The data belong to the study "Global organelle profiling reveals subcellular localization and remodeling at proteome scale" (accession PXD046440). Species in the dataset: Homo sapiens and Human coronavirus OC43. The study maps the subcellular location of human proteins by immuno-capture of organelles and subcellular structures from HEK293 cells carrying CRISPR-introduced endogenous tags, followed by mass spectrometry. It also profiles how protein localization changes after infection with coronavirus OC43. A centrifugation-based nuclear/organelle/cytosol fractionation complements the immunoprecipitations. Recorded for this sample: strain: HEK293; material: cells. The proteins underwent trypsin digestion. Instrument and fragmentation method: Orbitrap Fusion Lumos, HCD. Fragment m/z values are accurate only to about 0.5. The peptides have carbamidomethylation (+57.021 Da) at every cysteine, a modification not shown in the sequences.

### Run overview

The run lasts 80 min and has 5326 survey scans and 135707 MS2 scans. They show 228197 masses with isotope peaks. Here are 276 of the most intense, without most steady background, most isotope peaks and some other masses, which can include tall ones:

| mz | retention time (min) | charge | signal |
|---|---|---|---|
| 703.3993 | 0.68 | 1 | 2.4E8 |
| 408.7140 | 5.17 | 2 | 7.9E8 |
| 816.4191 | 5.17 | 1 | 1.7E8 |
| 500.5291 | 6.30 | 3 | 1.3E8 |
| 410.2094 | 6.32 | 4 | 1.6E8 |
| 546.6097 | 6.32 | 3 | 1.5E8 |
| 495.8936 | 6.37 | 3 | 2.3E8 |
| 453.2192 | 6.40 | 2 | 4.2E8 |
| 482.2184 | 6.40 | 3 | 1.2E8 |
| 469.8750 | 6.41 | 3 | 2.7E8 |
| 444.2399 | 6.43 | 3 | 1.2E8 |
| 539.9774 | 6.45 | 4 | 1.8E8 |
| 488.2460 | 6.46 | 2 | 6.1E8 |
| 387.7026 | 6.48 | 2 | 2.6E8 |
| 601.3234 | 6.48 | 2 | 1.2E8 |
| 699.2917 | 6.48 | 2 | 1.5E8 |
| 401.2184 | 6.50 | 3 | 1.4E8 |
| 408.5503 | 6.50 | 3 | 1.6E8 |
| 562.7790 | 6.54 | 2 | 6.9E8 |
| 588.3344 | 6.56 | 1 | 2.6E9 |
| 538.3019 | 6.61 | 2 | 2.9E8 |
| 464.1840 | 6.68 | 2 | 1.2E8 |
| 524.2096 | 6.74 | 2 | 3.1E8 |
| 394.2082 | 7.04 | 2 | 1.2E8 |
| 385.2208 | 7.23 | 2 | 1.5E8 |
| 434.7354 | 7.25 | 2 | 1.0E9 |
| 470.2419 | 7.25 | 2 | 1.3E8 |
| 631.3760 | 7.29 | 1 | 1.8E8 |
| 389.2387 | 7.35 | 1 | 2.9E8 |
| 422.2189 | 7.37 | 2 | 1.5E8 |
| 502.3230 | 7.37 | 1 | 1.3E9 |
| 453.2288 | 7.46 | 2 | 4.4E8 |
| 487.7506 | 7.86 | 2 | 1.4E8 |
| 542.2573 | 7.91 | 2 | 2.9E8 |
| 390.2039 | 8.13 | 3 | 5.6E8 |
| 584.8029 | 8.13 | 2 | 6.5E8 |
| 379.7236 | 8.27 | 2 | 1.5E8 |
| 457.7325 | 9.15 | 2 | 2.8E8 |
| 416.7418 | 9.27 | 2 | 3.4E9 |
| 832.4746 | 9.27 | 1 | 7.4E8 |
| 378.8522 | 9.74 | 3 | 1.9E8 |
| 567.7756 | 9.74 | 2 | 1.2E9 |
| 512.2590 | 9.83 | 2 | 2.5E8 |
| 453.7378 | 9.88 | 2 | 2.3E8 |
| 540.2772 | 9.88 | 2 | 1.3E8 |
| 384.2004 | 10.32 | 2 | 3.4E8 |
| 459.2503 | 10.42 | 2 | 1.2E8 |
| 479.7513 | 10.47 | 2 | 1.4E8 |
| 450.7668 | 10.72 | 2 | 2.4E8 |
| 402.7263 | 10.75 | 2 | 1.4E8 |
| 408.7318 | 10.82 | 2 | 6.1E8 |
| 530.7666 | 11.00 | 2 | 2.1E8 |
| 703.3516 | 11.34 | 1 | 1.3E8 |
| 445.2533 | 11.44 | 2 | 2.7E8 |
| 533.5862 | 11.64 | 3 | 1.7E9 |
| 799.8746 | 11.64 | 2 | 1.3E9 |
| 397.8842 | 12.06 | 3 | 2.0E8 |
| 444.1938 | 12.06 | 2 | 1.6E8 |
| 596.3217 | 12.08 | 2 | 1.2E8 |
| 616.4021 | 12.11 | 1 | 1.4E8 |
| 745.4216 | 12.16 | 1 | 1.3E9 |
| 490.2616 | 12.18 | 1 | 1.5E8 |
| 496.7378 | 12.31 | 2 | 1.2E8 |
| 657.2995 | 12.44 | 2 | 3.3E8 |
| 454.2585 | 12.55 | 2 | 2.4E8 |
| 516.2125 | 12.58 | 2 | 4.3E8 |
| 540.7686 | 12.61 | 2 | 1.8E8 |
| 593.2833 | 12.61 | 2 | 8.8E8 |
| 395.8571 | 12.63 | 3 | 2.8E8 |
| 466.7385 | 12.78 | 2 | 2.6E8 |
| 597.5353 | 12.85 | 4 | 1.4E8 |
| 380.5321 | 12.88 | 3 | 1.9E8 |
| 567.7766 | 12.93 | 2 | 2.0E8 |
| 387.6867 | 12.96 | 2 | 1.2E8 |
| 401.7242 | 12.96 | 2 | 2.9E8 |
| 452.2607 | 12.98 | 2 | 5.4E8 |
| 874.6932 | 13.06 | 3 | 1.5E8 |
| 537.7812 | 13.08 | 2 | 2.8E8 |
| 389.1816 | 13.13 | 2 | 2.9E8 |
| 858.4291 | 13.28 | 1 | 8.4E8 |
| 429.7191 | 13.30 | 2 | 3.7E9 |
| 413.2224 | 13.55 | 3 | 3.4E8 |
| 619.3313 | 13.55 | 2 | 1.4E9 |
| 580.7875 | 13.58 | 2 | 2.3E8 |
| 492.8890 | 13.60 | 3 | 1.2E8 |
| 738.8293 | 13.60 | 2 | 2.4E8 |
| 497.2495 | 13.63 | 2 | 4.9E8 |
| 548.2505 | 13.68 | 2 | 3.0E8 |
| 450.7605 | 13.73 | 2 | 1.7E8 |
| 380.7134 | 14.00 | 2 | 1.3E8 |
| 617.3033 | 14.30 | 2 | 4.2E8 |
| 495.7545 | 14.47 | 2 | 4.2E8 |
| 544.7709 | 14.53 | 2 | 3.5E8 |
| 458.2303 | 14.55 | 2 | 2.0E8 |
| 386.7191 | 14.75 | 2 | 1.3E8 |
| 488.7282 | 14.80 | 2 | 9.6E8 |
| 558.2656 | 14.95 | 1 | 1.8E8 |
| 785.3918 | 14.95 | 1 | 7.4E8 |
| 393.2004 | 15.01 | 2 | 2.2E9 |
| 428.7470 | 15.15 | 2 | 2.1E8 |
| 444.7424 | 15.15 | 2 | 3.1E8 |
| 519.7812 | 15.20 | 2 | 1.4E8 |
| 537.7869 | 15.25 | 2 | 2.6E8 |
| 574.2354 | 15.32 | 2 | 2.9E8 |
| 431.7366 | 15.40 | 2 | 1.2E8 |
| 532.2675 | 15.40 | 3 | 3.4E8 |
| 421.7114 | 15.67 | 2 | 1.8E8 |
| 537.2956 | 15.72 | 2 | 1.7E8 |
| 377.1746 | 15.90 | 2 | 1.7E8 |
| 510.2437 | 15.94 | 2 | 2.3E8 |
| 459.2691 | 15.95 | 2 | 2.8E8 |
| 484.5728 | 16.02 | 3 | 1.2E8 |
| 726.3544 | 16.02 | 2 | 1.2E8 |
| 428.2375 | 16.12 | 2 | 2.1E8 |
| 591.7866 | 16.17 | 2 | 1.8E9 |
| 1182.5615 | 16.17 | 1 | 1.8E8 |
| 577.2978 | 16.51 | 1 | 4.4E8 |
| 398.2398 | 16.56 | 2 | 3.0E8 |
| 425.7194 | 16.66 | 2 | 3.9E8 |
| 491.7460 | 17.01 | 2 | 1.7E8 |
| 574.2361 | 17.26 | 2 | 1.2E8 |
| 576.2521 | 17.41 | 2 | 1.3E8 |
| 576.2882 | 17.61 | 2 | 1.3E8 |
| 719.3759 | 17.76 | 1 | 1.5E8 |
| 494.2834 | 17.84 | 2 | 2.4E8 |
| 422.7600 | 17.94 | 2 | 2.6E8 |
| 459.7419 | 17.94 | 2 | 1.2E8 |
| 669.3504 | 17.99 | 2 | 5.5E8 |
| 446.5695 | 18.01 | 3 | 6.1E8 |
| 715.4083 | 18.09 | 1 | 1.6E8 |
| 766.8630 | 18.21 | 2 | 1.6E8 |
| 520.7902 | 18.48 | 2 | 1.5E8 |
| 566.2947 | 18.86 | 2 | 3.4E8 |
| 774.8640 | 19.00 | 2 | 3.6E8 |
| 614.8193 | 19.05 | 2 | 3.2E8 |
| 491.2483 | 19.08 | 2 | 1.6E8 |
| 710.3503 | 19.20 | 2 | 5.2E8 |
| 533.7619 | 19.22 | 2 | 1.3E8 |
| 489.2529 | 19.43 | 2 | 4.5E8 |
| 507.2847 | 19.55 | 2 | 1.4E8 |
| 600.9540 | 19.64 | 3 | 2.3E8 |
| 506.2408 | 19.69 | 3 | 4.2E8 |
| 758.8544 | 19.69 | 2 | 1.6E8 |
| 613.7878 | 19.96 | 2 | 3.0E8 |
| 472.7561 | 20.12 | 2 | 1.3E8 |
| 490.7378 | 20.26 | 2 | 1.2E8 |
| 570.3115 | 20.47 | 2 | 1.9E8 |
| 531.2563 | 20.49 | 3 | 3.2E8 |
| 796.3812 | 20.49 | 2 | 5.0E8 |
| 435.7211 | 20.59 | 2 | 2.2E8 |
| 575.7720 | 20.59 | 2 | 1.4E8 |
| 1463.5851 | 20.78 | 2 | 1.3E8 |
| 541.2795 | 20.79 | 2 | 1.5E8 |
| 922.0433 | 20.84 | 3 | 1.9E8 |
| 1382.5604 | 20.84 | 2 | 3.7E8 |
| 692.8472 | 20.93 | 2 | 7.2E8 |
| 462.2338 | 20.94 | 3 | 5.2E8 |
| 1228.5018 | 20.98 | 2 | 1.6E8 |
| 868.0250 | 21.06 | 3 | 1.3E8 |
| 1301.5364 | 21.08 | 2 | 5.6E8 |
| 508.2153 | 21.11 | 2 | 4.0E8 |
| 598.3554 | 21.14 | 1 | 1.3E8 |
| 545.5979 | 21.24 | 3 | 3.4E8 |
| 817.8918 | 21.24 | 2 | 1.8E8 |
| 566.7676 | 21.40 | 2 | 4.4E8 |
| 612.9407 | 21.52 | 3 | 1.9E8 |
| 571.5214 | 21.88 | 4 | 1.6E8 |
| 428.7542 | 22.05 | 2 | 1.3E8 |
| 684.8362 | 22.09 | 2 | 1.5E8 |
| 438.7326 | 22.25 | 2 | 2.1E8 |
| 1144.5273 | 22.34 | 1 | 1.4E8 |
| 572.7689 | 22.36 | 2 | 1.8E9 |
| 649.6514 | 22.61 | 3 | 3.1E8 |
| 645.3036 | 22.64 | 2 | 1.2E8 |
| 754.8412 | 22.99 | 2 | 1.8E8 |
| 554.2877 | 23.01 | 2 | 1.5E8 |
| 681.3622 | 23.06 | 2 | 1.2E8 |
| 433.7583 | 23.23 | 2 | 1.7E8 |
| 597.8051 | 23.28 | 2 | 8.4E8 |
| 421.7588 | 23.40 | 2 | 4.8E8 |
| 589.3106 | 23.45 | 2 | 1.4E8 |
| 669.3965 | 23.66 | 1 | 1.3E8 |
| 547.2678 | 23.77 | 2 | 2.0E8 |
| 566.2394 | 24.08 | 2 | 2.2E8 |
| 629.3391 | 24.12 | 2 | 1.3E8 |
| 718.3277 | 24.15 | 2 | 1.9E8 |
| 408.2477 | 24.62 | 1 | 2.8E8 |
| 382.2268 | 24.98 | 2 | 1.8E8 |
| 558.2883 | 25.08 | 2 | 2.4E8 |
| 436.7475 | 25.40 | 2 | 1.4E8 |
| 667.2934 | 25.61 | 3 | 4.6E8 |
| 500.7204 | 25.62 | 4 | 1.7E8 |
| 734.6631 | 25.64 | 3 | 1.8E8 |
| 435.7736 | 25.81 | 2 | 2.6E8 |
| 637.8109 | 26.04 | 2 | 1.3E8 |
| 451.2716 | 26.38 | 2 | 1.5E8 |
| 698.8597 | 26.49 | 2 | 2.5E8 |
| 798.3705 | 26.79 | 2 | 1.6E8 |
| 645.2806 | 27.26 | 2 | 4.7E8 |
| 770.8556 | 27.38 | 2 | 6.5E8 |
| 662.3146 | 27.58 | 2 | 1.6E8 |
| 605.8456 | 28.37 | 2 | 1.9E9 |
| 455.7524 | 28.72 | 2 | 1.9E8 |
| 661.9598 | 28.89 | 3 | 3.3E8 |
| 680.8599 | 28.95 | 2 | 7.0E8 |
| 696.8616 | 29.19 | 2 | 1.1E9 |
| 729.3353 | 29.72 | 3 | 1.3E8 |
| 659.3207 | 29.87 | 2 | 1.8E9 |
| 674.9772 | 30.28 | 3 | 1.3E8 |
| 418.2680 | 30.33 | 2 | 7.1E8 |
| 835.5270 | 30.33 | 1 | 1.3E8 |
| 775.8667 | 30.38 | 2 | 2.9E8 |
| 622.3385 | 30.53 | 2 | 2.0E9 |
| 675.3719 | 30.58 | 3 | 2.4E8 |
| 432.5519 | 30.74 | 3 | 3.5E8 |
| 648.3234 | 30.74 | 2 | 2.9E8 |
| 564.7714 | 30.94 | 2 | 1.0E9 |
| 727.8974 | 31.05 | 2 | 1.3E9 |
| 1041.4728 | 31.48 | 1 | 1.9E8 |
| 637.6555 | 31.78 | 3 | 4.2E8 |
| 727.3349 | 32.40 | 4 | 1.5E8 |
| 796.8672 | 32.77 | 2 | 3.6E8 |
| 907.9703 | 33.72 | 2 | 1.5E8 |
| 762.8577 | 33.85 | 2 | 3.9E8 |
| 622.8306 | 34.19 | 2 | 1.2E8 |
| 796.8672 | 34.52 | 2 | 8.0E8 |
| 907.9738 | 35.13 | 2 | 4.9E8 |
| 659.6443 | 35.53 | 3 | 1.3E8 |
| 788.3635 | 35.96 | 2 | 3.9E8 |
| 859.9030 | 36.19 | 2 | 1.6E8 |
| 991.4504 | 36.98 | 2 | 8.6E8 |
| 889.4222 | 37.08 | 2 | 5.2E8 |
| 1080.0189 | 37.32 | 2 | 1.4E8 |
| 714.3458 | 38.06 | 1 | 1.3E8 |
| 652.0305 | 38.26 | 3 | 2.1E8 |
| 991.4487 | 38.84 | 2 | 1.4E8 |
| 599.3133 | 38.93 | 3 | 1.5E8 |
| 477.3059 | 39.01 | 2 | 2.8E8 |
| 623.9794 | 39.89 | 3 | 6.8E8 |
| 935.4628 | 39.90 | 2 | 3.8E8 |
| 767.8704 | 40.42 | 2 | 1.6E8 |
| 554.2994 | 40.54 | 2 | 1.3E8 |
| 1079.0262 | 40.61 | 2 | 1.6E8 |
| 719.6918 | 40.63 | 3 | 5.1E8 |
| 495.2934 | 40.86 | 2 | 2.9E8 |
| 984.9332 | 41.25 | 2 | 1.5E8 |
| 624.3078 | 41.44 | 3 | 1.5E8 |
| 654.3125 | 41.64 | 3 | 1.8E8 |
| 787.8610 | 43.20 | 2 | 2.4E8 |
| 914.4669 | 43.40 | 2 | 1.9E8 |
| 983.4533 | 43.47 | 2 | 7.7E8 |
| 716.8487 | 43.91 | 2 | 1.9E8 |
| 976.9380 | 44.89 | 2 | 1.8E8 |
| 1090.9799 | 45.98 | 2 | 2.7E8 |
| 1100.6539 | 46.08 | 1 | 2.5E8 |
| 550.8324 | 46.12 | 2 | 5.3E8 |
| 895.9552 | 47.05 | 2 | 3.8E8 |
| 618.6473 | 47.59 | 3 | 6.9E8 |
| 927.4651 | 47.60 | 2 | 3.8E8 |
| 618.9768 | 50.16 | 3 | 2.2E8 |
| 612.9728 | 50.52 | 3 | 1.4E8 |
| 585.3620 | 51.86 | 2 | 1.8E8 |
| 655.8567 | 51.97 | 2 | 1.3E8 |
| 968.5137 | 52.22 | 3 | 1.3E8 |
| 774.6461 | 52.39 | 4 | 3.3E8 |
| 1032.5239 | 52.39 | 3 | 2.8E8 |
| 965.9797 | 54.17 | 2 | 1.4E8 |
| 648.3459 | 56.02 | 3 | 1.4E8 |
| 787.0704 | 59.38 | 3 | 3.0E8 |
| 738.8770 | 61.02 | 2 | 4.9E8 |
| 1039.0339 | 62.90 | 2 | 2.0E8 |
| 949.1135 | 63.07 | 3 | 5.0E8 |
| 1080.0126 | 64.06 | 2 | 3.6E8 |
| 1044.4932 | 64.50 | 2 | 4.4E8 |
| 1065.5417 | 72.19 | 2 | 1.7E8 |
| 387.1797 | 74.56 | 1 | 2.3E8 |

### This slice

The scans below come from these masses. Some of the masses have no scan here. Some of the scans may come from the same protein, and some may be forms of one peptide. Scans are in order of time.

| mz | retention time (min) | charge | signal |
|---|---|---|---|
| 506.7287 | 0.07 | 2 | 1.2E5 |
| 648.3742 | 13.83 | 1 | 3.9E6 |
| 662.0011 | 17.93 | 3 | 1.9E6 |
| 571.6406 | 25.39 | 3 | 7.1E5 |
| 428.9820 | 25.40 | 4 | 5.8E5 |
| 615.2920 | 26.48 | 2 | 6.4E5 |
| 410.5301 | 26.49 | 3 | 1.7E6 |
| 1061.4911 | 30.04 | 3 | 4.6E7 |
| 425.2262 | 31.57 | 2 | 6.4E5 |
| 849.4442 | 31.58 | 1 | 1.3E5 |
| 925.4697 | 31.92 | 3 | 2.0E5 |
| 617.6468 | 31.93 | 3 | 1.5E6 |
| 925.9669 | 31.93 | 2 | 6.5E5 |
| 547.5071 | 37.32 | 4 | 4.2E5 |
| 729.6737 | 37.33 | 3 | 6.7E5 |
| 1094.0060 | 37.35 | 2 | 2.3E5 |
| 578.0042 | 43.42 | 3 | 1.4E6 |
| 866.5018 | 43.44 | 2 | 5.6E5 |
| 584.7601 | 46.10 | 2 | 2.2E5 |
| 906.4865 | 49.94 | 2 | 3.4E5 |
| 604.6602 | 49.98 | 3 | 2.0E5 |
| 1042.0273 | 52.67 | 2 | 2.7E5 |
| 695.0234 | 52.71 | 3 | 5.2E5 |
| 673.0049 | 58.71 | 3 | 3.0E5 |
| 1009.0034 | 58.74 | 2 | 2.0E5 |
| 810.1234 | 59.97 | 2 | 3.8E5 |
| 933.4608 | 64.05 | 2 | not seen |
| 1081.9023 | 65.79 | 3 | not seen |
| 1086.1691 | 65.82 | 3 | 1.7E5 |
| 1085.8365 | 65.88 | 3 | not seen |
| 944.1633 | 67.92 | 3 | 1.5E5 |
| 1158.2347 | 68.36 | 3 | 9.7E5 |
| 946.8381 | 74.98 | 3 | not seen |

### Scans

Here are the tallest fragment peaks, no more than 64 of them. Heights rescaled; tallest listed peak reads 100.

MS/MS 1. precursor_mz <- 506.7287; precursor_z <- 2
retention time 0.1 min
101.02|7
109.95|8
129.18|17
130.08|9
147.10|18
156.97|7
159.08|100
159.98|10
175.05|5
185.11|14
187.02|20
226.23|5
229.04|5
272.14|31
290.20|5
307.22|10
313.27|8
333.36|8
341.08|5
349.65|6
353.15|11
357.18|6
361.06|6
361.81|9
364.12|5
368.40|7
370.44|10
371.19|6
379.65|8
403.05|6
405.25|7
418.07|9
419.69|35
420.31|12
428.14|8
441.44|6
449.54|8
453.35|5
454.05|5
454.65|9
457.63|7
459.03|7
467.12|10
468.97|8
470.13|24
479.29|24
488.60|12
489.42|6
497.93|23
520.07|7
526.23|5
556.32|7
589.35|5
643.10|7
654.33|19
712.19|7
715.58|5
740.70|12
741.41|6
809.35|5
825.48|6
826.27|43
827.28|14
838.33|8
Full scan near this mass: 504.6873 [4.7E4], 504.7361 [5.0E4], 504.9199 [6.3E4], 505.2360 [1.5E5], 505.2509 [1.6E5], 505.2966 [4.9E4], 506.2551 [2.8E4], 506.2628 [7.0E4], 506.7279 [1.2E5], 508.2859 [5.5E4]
Matched peaks: nothing assigned
Possible identities: unknown

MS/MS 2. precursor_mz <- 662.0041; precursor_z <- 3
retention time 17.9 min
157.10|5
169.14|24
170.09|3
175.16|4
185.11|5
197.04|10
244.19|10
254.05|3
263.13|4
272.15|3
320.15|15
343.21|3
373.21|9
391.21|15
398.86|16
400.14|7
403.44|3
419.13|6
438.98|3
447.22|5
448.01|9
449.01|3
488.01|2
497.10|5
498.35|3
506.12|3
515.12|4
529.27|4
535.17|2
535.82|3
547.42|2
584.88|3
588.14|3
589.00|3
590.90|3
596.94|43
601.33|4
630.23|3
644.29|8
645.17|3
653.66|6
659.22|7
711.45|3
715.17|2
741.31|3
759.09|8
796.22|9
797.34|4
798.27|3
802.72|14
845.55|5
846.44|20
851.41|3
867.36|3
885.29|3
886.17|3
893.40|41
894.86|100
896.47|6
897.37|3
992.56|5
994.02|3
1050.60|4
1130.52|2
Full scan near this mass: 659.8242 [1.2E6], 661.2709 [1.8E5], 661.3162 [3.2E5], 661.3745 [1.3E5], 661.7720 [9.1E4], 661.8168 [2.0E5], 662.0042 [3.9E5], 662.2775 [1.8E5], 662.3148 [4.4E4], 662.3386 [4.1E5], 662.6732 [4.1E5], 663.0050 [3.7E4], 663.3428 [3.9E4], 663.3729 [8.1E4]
Matched peaks: y1 +R 175.16, y4 +QVI 515.12, y6 +GS 659.22, y7 +H 796.22, y7++ 398.86, y8 +P 893.40, y16++ 802.72, y18++ +PS 894.86, y18+++ 596.94, b2 +PV 197.04, a2 169.14, y7 13C 797.34
Possible identities:
1) PVPSSSGGDAHVPHGSQVIR (very strong, 99%)

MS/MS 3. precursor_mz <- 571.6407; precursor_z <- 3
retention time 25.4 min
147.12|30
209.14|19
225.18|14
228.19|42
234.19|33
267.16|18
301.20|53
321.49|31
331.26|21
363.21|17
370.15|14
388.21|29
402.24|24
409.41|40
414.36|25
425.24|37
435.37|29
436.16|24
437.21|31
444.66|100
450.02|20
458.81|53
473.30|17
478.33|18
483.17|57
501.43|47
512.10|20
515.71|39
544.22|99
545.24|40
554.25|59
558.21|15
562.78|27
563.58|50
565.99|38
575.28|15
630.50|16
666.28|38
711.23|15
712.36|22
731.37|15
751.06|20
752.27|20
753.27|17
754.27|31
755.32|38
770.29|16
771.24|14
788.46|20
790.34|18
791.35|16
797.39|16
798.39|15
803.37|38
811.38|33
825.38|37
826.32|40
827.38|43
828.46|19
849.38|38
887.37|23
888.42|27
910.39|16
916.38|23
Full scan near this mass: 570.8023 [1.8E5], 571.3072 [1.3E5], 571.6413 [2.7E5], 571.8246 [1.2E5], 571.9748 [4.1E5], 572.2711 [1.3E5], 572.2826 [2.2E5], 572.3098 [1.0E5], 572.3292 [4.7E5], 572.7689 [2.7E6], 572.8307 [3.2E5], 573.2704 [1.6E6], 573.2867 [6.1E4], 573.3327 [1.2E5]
Matched peaks: y1 +K 147.12, y3 +TD 363.21, y6 +IVH 712.36, y7 +D 827.38, y7++ 414.36, y14++ 788.46, b2 +HA 209.14, b9++ 501.43, b10++ +I 558.21, p-H2O+++ 565.99, y7 13C 828.46
Possible identities:
1) HANIVTLHDIVHTDK (strong, 95%)

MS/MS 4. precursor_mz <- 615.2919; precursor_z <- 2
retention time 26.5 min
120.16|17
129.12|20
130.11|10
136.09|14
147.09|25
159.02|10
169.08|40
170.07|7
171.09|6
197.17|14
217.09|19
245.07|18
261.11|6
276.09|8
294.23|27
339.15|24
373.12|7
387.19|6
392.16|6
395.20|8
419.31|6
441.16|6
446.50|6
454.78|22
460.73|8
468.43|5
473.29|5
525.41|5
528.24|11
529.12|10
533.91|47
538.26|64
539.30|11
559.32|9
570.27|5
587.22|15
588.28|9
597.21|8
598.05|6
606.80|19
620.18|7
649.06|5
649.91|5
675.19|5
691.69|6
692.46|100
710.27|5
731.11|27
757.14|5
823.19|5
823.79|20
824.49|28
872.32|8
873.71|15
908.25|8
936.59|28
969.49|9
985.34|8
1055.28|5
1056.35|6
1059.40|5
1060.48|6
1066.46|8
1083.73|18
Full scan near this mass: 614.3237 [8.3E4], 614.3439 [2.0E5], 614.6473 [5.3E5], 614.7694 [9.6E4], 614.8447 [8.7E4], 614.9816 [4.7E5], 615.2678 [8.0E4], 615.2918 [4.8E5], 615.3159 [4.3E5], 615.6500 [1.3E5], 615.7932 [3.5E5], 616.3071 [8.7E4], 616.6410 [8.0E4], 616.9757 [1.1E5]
Matched peaks: y1 +K 147.09, y2 +F 294.23, y3 +F 441.16, y4 +P 538.26, y7 +CRD 969.49, y8++ +P 533.91, b2 +YP 261.11, b5 +CRD 692.46, b7 +PF 936.59, b8 +F 1083.73, y1-H2O 129.12, b4-H2O 559.32, F immonium 120.16, y4 13C 539.30
Possible identities:
1) YPCRDPFFK (very strong, 99%)

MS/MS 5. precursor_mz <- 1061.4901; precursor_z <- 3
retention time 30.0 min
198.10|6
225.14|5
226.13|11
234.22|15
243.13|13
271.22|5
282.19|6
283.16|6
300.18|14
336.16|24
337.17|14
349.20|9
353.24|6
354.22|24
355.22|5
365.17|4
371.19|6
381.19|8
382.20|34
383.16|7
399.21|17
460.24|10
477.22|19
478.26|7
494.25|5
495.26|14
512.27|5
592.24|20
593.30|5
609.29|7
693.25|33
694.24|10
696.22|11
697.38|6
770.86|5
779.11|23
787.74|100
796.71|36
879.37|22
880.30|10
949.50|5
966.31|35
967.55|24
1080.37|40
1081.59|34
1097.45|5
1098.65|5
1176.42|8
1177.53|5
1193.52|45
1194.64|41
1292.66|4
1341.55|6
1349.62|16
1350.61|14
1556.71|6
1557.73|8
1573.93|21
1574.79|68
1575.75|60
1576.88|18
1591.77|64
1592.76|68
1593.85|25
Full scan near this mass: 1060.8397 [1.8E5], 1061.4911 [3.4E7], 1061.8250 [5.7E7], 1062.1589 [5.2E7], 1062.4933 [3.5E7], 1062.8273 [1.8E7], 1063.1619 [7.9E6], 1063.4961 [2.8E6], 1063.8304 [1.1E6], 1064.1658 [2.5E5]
Matched peaks: nothing assigned
Possible identities: unknown

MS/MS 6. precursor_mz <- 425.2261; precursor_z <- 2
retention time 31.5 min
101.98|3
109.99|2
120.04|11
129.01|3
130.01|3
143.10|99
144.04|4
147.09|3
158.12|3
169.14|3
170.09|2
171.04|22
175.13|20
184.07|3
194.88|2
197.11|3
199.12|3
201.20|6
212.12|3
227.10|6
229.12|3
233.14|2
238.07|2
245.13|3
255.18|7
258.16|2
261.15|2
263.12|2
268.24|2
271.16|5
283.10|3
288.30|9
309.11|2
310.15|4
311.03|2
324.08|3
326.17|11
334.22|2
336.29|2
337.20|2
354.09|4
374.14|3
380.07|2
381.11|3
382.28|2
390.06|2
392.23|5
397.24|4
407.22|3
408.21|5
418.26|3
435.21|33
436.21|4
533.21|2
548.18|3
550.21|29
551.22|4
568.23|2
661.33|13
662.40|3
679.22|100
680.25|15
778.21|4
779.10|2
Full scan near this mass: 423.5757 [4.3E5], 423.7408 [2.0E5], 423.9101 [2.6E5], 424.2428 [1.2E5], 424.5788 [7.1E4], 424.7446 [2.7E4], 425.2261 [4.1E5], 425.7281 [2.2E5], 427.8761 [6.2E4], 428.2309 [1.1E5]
Matched peaks: y1 +R 175.13, y2 +L 288.30, y3 +F 435.21, y4 +D 550.21, y5 +E 679.22, b2 +AV 171.04, y1-NH3 158.12, y2-NH3 271.16, y3-NH3 418.26, y4-NH3 533.21, y5-H2O 661.33, a2 143.10, F immonium 120.04, y3 13C 436.21, y4 13C 551.22, y5 13C 680.25
Possible identities:
1) AVEDFLR (strong, 95%)

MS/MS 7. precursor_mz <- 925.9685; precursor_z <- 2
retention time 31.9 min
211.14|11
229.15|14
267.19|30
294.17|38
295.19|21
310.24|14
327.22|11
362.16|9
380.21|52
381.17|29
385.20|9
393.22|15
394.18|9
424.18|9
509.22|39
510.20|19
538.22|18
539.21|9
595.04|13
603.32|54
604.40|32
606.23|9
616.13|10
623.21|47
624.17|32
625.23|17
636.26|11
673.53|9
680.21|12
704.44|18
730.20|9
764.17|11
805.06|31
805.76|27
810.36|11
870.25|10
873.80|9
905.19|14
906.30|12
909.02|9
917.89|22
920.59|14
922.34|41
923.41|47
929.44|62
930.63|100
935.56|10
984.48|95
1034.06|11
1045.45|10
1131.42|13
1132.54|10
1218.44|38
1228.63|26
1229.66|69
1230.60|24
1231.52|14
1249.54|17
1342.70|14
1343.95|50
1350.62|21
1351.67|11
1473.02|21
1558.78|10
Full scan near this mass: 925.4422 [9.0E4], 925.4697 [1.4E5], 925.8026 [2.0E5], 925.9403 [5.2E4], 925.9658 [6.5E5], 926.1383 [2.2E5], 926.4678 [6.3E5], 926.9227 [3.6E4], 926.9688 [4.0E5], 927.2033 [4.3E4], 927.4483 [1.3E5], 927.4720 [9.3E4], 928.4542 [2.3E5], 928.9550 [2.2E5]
Matched peaks: y2 +FK 294.17, y3 +V 393.22, y5 +PL 603.32, y6 +T 704.44, y8 +PQ 929.44, y10 +SD 1131.42, y11 +P 1228.63, y12 +N 1342.70, y14++ +HE 805.06, b3 +LEH 380.21, b4 +E 509.22, b5 +N 623.21, b8 +PSD 922.34, b3-H2O 362.16, b5-NH3 606.23, y10 13C 1132.54
Possible identities:
1) LEHENPSDPQTPLVFK (very strong, 99%)

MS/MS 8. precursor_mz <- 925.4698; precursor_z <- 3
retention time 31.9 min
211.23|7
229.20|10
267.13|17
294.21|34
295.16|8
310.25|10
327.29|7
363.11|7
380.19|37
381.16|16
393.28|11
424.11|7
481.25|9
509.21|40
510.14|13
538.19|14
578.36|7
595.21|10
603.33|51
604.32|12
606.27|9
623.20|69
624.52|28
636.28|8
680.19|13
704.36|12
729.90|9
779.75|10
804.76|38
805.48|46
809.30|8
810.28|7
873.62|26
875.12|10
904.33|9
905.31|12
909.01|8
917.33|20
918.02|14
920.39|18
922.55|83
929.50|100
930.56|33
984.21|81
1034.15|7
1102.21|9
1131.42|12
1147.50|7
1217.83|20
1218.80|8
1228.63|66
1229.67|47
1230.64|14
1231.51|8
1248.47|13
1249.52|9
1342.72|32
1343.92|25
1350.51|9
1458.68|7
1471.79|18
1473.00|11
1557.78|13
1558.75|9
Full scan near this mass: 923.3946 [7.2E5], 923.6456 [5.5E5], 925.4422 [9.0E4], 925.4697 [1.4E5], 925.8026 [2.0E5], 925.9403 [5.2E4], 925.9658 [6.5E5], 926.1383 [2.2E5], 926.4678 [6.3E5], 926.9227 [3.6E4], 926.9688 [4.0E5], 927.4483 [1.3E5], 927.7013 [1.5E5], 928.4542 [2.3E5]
Matched peaks: y2 +M(ox)K 294.21, b3 +LEH 380.19, b4 +E 509.21, b5 +N 623.20, b8 +PSD 922.55, b10 +PQ 1147.50, b11 +T 1248.47, b13 +PL 1458.68, b13++ 729.90, b14 +V 1557.78, b14++ 779.75, b16++ +FK 917.33, b5-NH3 606.27, b8-H2O 904.33, b8-NH3 905.31, a4 481.25, a5 595.21, b4 13C 510.14, b11 13C 1249.52, b14 13C 1558.75
Possible identities:
1) LEHENPSDPQTPLVFKGVVFNEM(ox)K as its M+3 isotope (moderate, 65%)
2) LEHENPSDPQTPLVFKGVVFN(deam)EM(ox)K as its M+2 isotope (very weak, 20%)

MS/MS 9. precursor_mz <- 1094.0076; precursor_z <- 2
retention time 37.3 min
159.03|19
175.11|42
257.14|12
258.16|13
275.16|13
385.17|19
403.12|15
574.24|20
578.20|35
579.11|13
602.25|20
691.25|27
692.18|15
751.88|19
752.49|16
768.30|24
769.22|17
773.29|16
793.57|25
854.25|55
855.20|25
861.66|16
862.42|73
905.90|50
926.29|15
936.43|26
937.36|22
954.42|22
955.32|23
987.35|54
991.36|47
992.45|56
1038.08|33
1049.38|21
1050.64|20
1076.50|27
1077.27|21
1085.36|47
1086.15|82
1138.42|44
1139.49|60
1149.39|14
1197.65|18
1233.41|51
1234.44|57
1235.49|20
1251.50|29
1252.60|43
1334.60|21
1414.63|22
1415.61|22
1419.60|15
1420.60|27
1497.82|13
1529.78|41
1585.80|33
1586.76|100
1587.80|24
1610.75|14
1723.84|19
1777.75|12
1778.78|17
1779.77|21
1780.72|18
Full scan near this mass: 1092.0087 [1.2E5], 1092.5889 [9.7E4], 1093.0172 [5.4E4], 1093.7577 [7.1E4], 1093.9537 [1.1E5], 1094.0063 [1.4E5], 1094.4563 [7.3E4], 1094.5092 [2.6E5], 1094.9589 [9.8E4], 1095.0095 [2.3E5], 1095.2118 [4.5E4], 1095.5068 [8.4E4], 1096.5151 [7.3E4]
Matched peaks: y1 +R 175.11, y4 +CQD 578.20, y5 +I 691.25, y6 +Y 854.25, y7 +H 991.36, y8 +F 1138.42, y9 +L 1251.50, y10 +Y 1414.63, y12 +GN 1585.80, y12++ 793.57, y14++ +SH 905.90, y15++ +Y 987.35, b5 602.25, b7 +GN 773.29, b8 +Y 936.43, b9 +L 1049.38, a5 574.24, p-H2O++ 1085.36, y4 13C 579.11, y5 13C 692.18, y6 13C 855.20, y10 13C 1415.61
Possible identities:
1) LTYSHGNYLFHYICQDR (very strong, 99%)

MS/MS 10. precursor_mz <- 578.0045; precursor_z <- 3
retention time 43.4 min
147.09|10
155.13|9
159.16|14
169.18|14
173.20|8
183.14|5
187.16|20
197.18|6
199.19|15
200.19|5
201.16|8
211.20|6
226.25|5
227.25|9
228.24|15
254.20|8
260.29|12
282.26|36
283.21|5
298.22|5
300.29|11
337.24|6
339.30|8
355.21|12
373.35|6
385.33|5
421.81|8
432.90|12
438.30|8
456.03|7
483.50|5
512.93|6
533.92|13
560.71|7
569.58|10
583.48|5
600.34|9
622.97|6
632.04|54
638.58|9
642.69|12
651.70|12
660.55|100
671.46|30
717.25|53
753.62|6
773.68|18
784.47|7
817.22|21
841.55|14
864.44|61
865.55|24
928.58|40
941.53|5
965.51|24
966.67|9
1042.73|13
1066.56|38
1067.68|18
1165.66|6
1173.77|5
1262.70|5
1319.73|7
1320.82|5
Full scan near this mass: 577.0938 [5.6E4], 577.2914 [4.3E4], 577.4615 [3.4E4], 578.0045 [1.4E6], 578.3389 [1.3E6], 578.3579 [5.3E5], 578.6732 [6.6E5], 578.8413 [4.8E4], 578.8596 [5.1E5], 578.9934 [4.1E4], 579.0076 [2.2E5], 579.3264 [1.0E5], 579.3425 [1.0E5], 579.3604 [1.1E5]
Matched peaks: y1 +K 147.09, y2 +L 260.29, y3 +L 373.35, y7 864.44, y7++ 432.90, y9 +TT 1066.56, y9++ 533.92, y10 +V 1165.66, y10++ 583.48, y11 +P 1262.70, y11++ 632.04, y12 +G 1319.73, y12++ 660.55, y13++ +L 717.25, y14++ +L 773.68, y15++ +S 817.22, b3 +VSL 300.29, y3-H2O 355.21, y11-H2O++ 622.97, b13-H2O++ 671.46, b15-H2O++ 784.47, a2 159.16, a4 385.33, b2 or y3++ 187.16, y8 or b10 965.51, y7 13C 865.55, y9 13C 1067.68, y12 13C 1320.82
Possible identities:
1) VSLLGPVTTPEHQLLK (very strong, 99%)

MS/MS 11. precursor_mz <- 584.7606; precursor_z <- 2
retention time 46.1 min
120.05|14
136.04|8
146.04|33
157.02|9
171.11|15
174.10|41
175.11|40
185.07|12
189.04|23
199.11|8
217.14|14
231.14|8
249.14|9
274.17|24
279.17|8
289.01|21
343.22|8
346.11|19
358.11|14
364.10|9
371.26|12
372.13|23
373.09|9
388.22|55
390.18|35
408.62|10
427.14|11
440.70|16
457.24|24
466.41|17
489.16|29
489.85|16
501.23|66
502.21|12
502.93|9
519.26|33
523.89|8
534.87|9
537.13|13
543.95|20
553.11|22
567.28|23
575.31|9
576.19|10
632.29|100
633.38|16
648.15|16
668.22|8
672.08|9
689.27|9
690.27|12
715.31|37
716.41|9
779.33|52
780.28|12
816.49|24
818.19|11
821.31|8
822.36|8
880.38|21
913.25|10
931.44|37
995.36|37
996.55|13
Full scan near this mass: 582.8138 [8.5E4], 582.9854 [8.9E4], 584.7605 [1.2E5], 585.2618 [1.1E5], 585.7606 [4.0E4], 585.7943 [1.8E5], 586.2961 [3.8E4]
Matched peaks: y1 +R 175.11, y2 +V 274.17, y3 +N 388.22, y4 +L 501.23, y5 +M 632.29, y6 +M(ox) 779.33, y7 +T 880.38, y7++ 440.70, y8 +D 995.36, b1 +(ac)-M 174.10, b2 +D 289.01, b4 +TM(ox) 537.13, b5 +M 668.22, y1-H2O 157.02, b3-H2O 372.13, a1 146.04, b3 or y6++ 390.18, y4 13C 502.21, y5 13C 633.38, y6 13C 780.28, y8 13C 996.55
Possible identities:
1) (ac)-MDTM(ox)MLNVR (very strong, 98%)

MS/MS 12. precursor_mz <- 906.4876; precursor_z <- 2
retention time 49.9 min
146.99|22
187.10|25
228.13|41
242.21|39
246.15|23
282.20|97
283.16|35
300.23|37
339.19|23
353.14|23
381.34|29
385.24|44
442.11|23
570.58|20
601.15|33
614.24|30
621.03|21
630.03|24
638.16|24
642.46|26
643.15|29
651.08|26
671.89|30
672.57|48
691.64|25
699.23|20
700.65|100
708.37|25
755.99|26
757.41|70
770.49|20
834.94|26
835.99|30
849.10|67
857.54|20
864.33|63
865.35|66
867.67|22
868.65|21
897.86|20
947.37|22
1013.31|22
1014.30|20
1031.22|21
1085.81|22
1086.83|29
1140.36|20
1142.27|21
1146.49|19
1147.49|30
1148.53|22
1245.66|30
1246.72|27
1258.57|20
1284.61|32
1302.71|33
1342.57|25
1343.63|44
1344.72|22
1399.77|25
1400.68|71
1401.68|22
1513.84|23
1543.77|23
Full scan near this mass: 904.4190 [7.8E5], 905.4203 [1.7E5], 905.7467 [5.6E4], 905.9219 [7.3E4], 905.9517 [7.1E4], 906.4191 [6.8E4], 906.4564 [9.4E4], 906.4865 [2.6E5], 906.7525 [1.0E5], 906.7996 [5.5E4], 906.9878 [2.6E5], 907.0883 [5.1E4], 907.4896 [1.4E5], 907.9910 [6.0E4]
Relative to scan 10, the neutral mass is about 79.97 Da heavier. Recurring here: that scan's b3, y1 and y7. Moved by the same mass, divided by the ion's charge: scan 10's y9 to 1146.49, y10 to 1245.66, y11 to 1342.57, y12 to 1399.77, y12++ to 700.65.
Matched peaks: y1 +K 146.99, y7 864.33, y9 +TT(ph) 1146.49, y10 +V 1245.66, y11 +P 1342.57, y12 +G 1399.77, y12++ 700.65, b2 +VS 187.10, b3 +L 300.23, y2-H2O 242.21, y10-H3PO4 1147.49, b3-H2O 282.20, a4 385.24, y8-H3PO4 or b10-H3PO4 947.37, y10-H3PO4 13C 1148.53, y10 13C 1246.72
Possible identities:
1) VSLLGPVTT(ph)PEHQLLK (strong, 95%)

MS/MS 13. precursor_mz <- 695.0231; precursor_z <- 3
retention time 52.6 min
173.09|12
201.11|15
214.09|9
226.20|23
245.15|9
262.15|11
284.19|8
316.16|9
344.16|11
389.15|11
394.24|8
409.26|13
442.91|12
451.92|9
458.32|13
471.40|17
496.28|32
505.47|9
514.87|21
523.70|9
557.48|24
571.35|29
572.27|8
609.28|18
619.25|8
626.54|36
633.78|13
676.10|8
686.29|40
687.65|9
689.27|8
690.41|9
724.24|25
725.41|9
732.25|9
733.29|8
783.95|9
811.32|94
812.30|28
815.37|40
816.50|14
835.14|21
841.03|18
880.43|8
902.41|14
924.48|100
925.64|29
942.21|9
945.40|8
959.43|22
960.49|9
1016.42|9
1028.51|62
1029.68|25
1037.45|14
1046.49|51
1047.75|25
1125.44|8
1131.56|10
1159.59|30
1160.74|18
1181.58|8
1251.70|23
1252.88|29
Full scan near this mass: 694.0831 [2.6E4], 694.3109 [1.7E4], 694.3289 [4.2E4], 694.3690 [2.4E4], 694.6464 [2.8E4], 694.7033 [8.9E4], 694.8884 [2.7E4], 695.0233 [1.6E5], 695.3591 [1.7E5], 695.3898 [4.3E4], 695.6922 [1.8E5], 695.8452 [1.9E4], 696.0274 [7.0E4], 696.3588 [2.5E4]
Matched peaks: y2 +DK 262.15, y3 +F 409.26, y4 +S 496.28, y5 +I 609.28, y6 +D 724.24, y7 +S 811.32, y8 +L 924.48, y9 +I 1037.45, y11 +GS 1181.58, b4 458.32, b5 +I 571.35, b6 +D 686.29, b7 +E 815.37, b8 +S 902.41, b8++ 451.92, b9 +G 959.43, b10 +S 1046.49, b10++ 523.70, b11 +I 1159.59, y13-H2O++ 690.41, b9-H2O++ 471.40, b10-H2O 1028.51, b10-H2O++ 514.87, p-H2O+++ 689.27, b5 13C 572.27, y6 13C 725.41, y7 13C 812.30, b7 13C 816.50, y8 13C 925.64, b9 13C 960.49, b10-H2O 13C 1029.68, b11 13C 1160.74
Possible identities:
1) RLSTIDESGSILSDISFDK (very strong, 99%)

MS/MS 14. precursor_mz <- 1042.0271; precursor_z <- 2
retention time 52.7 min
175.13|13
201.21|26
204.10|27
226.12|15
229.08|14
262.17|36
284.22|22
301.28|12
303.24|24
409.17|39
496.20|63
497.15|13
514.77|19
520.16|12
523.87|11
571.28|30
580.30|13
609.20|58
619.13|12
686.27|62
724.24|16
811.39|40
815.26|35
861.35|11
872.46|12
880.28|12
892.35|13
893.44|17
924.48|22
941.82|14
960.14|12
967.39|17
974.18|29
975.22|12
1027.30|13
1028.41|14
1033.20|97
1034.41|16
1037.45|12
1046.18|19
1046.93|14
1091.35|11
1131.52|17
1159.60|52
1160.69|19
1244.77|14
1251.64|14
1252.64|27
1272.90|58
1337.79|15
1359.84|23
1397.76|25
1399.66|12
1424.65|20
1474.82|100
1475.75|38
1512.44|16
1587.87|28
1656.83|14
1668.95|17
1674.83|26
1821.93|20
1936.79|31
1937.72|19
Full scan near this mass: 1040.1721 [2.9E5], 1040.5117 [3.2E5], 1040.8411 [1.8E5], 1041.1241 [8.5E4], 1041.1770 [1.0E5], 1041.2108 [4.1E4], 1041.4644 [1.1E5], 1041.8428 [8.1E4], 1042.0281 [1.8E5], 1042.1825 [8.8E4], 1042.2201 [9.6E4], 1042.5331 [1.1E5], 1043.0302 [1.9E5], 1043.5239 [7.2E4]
Same neutral mass as scan 13, at another charge and at about the same time. Recurring here: that scan's y2, y3, y4, y5, y6, y7, y8 and y9.
Matched peaks: y2 +DK 262.17, y3 +F 409.17, y4 +S 496.20, y5 +I 609.20, y6 +D 724.24, y7 +S 811.39, y8 +L 924.48, y9 +I 1037.45, y13 1397.76, b5 571.28, b6 +D 686.27, b7 +E 815.26, b10++ +SGS 523.87, b11 +I 1159.60, b11++ 580.30, b12 +L 1272.90, b13 +S 1359.84, b14 +D 1474.82, b15 +I 1587.87, b16 +S 1674.83, b17 +F 1821.93, b18 +D 1936.79, y12-NH3 1251.64, b10-H2O 1028.41, b16-H2O 1656.83, p-H2O++ 1033.20, y4 13C 497.15, b11 13C 1160.69, b14 13C 1475.75, b18 13C 1937.72
Possible identities:
1) RLSTIDESGSILSDISFDK (very strong, 99%)

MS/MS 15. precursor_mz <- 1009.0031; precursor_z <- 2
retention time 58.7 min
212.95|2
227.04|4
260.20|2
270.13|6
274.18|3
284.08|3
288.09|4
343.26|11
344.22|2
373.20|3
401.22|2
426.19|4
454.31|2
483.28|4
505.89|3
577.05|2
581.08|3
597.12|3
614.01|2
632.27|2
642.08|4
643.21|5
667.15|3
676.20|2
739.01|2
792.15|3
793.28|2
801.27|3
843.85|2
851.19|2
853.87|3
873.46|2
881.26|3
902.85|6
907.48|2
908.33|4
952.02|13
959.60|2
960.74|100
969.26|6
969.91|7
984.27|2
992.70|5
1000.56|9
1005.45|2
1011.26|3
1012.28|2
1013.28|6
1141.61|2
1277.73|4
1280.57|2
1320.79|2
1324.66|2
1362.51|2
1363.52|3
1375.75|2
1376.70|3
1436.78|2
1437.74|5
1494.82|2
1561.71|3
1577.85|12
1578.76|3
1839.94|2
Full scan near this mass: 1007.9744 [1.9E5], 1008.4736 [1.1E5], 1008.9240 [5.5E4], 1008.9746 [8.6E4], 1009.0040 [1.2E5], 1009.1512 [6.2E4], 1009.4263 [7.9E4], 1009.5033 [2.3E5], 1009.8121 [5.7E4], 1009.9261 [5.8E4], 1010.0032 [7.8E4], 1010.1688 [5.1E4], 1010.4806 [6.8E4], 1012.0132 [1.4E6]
Matched peaks: y3 +PVK 343.26, y5 +GT(ph) 581.08, y8 +TLI 908.33, y9 +P 1005.45, y12 +PCI 1375.75, y15++ +CPL 873.46, b5 642.08, b12 1436.78, y4-H3PO4 426.19, y5-H3PO4 483.28, y6-H2O 676.20, y9-H3PO4 907.48, y9-H3PO4++ 454.31, y12-H3PO4 1277.73, b7-H2O 881.26
Possible identities:
1) DRCPLPCIPTLIGT(ph)PVK (strong, 95%)

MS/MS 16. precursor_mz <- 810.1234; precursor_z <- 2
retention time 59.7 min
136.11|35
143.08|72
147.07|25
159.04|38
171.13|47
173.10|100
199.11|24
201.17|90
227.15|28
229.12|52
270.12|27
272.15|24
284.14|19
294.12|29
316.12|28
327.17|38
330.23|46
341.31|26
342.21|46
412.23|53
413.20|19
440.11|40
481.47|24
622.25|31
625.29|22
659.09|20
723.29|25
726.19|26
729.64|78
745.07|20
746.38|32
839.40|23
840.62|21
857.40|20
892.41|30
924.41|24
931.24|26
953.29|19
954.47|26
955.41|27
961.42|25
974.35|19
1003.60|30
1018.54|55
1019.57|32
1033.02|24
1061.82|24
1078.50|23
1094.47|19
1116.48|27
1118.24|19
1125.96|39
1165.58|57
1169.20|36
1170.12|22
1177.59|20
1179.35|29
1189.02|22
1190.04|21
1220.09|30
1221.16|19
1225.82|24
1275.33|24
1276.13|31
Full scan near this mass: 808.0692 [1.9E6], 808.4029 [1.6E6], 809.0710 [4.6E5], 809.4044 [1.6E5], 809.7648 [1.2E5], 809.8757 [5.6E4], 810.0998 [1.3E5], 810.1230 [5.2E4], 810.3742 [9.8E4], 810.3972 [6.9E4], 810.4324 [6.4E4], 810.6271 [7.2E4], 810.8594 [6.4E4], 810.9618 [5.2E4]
Matched peaks: nothing assigned
Possible identities: unassigned

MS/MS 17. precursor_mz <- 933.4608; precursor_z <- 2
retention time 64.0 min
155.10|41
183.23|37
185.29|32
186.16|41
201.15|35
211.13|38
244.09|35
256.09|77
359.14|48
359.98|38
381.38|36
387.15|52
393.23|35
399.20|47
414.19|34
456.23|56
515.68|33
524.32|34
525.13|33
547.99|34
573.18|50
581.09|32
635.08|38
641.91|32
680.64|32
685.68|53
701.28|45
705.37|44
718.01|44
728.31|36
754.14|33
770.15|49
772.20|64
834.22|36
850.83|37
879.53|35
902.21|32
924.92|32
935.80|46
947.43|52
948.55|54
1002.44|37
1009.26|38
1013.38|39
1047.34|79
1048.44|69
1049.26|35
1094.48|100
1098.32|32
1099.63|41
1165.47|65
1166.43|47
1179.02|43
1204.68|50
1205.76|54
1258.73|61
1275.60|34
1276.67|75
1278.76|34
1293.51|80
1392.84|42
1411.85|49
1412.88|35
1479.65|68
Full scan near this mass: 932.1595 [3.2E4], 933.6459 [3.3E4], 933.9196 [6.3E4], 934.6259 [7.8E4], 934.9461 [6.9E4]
Matched peaks: y6 705.37, y7 +E 834.22, y8 +L 947.43, y9 +F 1094.48, y9++ 547.99, y10 +A 1165.47, y11 +Q 1293.51, y13 +SV 1479.65, b2 +PG 155.10, b3 +T 256.09, b4 +M 387.15, b6 +SV 573.18, b7 +Q 701.28, b8 +A 772.20, y10 13C 1166.43
Possible identities:
1) PGTMSVQAFLEEANLMK (very strong, 99%)

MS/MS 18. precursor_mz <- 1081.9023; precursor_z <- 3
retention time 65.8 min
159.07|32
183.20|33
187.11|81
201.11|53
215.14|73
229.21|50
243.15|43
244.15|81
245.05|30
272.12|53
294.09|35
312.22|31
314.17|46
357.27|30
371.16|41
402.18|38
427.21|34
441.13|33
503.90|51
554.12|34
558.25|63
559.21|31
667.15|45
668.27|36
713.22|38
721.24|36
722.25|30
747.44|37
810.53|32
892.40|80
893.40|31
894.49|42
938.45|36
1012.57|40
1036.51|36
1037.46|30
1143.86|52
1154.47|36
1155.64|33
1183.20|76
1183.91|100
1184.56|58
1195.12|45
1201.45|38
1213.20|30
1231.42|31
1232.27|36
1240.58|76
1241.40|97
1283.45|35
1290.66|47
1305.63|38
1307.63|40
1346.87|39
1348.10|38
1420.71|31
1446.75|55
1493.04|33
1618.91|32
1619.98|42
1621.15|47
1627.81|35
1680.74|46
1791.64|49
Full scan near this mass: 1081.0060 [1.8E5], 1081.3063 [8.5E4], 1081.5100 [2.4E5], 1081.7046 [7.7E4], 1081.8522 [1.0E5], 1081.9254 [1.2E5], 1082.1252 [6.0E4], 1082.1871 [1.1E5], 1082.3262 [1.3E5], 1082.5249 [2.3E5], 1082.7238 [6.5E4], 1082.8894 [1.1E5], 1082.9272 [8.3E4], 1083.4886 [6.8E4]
Matched peaks: nothing assigned
Possible identities: unassigned

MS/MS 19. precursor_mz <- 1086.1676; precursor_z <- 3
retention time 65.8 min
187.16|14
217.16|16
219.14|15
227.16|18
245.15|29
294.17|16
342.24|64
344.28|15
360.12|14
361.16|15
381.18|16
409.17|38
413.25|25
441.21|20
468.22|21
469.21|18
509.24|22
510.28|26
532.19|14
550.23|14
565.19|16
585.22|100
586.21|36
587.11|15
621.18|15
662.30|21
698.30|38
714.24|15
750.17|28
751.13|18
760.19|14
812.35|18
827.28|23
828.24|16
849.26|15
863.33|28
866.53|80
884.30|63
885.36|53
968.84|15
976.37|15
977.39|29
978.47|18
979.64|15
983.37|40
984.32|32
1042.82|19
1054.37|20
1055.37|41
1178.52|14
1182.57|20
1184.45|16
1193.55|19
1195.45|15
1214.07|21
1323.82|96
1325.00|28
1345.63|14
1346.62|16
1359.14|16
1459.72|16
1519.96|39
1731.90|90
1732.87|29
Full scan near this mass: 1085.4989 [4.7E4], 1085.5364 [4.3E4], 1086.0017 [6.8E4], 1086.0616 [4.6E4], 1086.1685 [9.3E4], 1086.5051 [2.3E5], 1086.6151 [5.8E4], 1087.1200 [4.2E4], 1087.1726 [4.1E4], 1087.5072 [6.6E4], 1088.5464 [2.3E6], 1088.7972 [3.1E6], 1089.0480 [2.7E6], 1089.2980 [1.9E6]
Matched peaks: y3 +ANR 360.12, y5 +PQ 585.22, y6 +L 698.30, y7 +E 827.28, y8 +G 884.30, y9 +V 983.37, y10 +A 1054.37, y11 +Q 1182.57, y12 +Y 1345.63, y16 1731.90, y16++ 866.53, b2 +AF 219.14, b5 +MEA 550.23, b6 +A 621.18, b7 +E 750.17, b8 +I 863.33, b12++ 662.30, y3-H2O 342.24, b5-H2O 532.19, y5 13C 586.21, y7 13C 828.24, y9 13C 984.32, y16 13C 1732.87
Possible identities:
1) AFMEAAEITDEDNSIAAMYQAVGELPQANR as its M+1 isotope (strong, 85%)

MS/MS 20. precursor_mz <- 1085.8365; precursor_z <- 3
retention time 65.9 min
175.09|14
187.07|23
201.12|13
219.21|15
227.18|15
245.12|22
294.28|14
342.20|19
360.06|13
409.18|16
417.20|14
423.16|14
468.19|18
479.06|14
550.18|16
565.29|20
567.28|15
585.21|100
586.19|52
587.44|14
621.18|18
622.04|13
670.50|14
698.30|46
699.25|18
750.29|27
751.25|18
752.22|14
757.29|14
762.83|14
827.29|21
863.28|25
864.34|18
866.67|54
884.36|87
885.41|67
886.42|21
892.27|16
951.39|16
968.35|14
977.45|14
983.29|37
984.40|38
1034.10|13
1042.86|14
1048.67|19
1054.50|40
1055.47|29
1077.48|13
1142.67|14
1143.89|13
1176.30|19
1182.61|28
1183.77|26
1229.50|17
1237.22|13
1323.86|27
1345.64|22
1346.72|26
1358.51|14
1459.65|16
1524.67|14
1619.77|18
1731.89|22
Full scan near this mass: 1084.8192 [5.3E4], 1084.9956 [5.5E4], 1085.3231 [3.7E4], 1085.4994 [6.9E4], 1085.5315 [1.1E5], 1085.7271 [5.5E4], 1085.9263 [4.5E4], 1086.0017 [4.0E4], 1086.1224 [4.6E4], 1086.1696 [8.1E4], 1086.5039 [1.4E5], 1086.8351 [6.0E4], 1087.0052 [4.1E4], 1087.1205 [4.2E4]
Matched peaks: y1 +R 175.09, y3 +AN 360.06, y5 +PQ 585.21, y6 +L 698.30, y7 +E 827.29, y8 +G 884.36, y9 +V 983.29, y10 +A 1054.50, y11 +Q 1182.61, y12 +Y 1345.64, y16 1731.89, y16++ 866.67, b4 479.06, b5 +A 550.18, b6 +A 621.18, b7 +E 750.29, b8 +I 863.28, b14 1524.67, y3-H2O 342.20, y5-H2O 567.28, y13-NH3 1459.65, b2-H2O 201.12, y5 13C 586.19, y6 13C 699.25, b8 13C 864.34, y10 13C 1055.47, y11 13C 1183.77
Possible identities:
1) AFMEAAEITDEDNSIAAMYQAVGELPQANR (very strong, 99%)

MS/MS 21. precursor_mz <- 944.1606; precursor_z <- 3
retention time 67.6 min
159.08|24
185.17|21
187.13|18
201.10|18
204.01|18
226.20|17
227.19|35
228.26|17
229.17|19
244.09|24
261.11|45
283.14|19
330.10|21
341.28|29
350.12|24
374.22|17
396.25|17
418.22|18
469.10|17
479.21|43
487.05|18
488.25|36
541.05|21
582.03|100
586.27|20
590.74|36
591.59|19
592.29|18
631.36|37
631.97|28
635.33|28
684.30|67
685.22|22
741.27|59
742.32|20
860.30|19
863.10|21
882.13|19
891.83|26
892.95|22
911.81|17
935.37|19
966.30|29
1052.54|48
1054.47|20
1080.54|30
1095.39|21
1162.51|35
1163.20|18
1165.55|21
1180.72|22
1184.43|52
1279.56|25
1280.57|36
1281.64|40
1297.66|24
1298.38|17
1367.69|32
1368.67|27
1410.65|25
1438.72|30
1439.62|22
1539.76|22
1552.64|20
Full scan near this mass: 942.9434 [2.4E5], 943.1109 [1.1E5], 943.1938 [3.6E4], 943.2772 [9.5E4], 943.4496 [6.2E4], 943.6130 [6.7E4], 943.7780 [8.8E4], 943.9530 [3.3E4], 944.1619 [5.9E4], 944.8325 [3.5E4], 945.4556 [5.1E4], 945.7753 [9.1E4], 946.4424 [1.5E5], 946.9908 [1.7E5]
Matched peaks: y2 +NK 261.11, y3 +I 374.22, y4 +N 488.25, y5 +F 635.33, y8 +CEQ 1052.54, y9 +I 1165.55, y10 +D 1280.57, y11 +S 1367.69, y12 +A 1438.72, y23++ 1281.64, b6 684.30, b7 +G 741.27, b11 1180.72, b11++ 590.74, b12 +V 1279.56, y2-NH3 244.09, b12-H2O++ 631.36, b21-H2O++ 1163.20, b6 13C 685.22, b7 13C 742.32, y11 13C 1368.67, y12 13C 1439.62
Possible identities:
1) RLDSIVGPQLTVLASDICEQFNINK (very strong, 99%)

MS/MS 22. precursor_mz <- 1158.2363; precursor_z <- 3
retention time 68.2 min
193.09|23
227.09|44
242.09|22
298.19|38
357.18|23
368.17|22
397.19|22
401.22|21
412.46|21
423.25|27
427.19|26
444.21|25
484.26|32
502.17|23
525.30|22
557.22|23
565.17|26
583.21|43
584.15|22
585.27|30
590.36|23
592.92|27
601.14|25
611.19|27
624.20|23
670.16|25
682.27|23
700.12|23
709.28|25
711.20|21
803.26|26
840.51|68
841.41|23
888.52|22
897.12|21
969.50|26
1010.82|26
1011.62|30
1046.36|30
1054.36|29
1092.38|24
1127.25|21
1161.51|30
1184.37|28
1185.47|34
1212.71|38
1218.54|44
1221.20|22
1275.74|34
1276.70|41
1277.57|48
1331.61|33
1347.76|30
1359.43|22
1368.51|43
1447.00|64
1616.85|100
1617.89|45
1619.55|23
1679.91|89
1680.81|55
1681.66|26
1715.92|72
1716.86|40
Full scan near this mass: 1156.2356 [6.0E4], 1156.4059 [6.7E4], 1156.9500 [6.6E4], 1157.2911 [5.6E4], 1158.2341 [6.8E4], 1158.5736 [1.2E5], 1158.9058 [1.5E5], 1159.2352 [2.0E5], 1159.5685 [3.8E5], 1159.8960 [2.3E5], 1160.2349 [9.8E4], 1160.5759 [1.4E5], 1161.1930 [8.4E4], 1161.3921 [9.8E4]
Matched peaks: y7++ 444.21, y9 +HC 1184.37, y14 1679.91, y15++ +I 897.12, y18++ +SPM 1054.36, y21++ +SQT 1212.71, b4 357.18, b8 803.26, b10++ +FV 525.30, b20++ 1046.36, b13-H2O 1347.76, y14++ or b16++ 840.51
Possible identities:
1) IGEGM(ox)LADFVSQTSPMIPSIVVHCVNEIEQR (strong, 90%)

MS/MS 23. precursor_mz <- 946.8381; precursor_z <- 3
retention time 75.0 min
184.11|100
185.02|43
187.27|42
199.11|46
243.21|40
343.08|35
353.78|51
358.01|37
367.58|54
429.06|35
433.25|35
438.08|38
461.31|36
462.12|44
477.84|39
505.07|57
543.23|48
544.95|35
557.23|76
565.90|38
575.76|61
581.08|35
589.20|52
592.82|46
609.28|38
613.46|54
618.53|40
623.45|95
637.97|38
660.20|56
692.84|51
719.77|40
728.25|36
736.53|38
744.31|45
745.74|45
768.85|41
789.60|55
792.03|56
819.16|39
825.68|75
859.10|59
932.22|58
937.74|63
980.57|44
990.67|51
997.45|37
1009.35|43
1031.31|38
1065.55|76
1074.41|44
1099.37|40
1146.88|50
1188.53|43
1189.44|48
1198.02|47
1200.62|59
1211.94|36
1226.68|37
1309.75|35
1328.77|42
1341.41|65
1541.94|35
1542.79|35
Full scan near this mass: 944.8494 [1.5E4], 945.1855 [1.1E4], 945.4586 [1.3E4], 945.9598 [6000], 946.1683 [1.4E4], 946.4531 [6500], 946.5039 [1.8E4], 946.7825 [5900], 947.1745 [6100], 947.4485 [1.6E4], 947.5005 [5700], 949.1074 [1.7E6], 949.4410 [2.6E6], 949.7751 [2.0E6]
Matched peaks: nothing assigned
Possible identities: no confident match

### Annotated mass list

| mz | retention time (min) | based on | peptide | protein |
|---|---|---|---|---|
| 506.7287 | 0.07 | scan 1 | unknown | - |
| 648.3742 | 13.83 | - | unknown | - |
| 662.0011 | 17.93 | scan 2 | PVPSSSGGDAHVPHGSQVIR | PITRM1 |
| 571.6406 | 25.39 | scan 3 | HANIVTLHDIVHTDK | CDK17 |
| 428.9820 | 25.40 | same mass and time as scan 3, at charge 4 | HANIVTLHDIVHTDK | CDK17 |
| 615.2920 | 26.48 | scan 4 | YPCRDPFFK | PITRM1 |
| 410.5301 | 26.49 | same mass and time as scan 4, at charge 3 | YPCRDPFFK | PITRM1 |
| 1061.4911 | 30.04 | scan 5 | unknown | - |
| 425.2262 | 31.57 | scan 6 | AVEDFLR | PITRM1 |
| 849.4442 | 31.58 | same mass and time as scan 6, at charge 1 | AVEDFLR | PITRM1 |
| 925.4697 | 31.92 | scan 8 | LEHENPSDPQTPLVFKGVVFNEM(ox)K as its M+3 isotope (uncertain) | PITRM1 |
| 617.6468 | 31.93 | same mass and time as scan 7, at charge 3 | LEHENPSDPQTPLVFK | PITRM1 |
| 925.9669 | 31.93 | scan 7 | LEHENPSDPQTPLVFK | PITRM1 |
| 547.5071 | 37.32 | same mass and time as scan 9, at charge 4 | LTYSHGNYLFHYICQDR | VAMP7 |
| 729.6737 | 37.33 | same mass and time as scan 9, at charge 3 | LTYSHGNYLFHYICQDR | VAMP7 |
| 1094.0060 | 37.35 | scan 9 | LTYSHGNYLFHYICQDR | VAMP7 |
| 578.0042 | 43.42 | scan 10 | VSLLGPVTTPEHQLLK | RACGAP1 |
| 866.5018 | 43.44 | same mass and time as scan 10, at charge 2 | VSLLGPVTTPEHQLLK | RACGAP1 |
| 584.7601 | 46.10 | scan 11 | (ac)-MDTM(ox)MLNVR | RACGAP1 |
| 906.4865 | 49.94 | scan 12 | VSLLGPVTT(ph)PEHQLLK | RACGAP1 |
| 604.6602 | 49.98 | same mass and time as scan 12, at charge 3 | VSLLGPVTT(ph)PEHQLLK | RACGAP1 |
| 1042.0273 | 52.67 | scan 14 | RLSTIDESGSILSDISFDK | RACGAP1 |
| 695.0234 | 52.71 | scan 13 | RLSTIDESGSILSDISFDK | RACGAP1 |
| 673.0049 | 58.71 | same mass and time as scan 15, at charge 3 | DRCPLPCIPTLIGT(ph)PVK | RACGAP1 |
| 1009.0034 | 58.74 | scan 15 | DRCPLPCIPTLIGT(ph)PVK | RACGAP1 |
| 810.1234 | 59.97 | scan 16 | unknown | - |
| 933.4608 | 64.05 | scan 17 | PGTMSVQAFLEEANLMK | LYN |
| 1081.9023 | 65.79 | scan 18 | unknown | - |
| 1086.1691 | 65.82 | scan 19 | AFMEAAEITDEDNSIAAMYQAVGELPQANR as its M+1 isotope | RACGAP1 |
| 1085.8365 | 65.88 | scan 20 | AFMEAAEITDEDNSIAAMYQAVGELPQANR | RACGAP1 |
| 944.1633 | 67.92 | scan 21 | RLDSIVGPQLTVLASDICEQFNINK | CCZ1 |
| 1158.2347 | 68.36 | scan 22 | IGEGM(ox)LADFVSQTSPMIPSIVVHCVNEIEQR | RACGAP1 |
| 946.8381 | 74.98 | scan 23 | unknown | - |

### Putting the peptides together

- Scans 2, 4, 6, 7 and 8: 5 peptides of Presequence protease, mitochondrial (PITRM1, Q5JRX3). These scans cover residues 117-125, 184-207, 795-801 and 821-840 of its 1037 residues.
- Scans 10, 11, 12, 13, 14, 15, 19, 20 and 22: 6 peptides of Rac GTPase-activating protein 1 (RACGAP1, Q9H0H5). These scans cover residues 1-9, 142-160, 329-376, 441-470 and 572-587 of its 632 residues.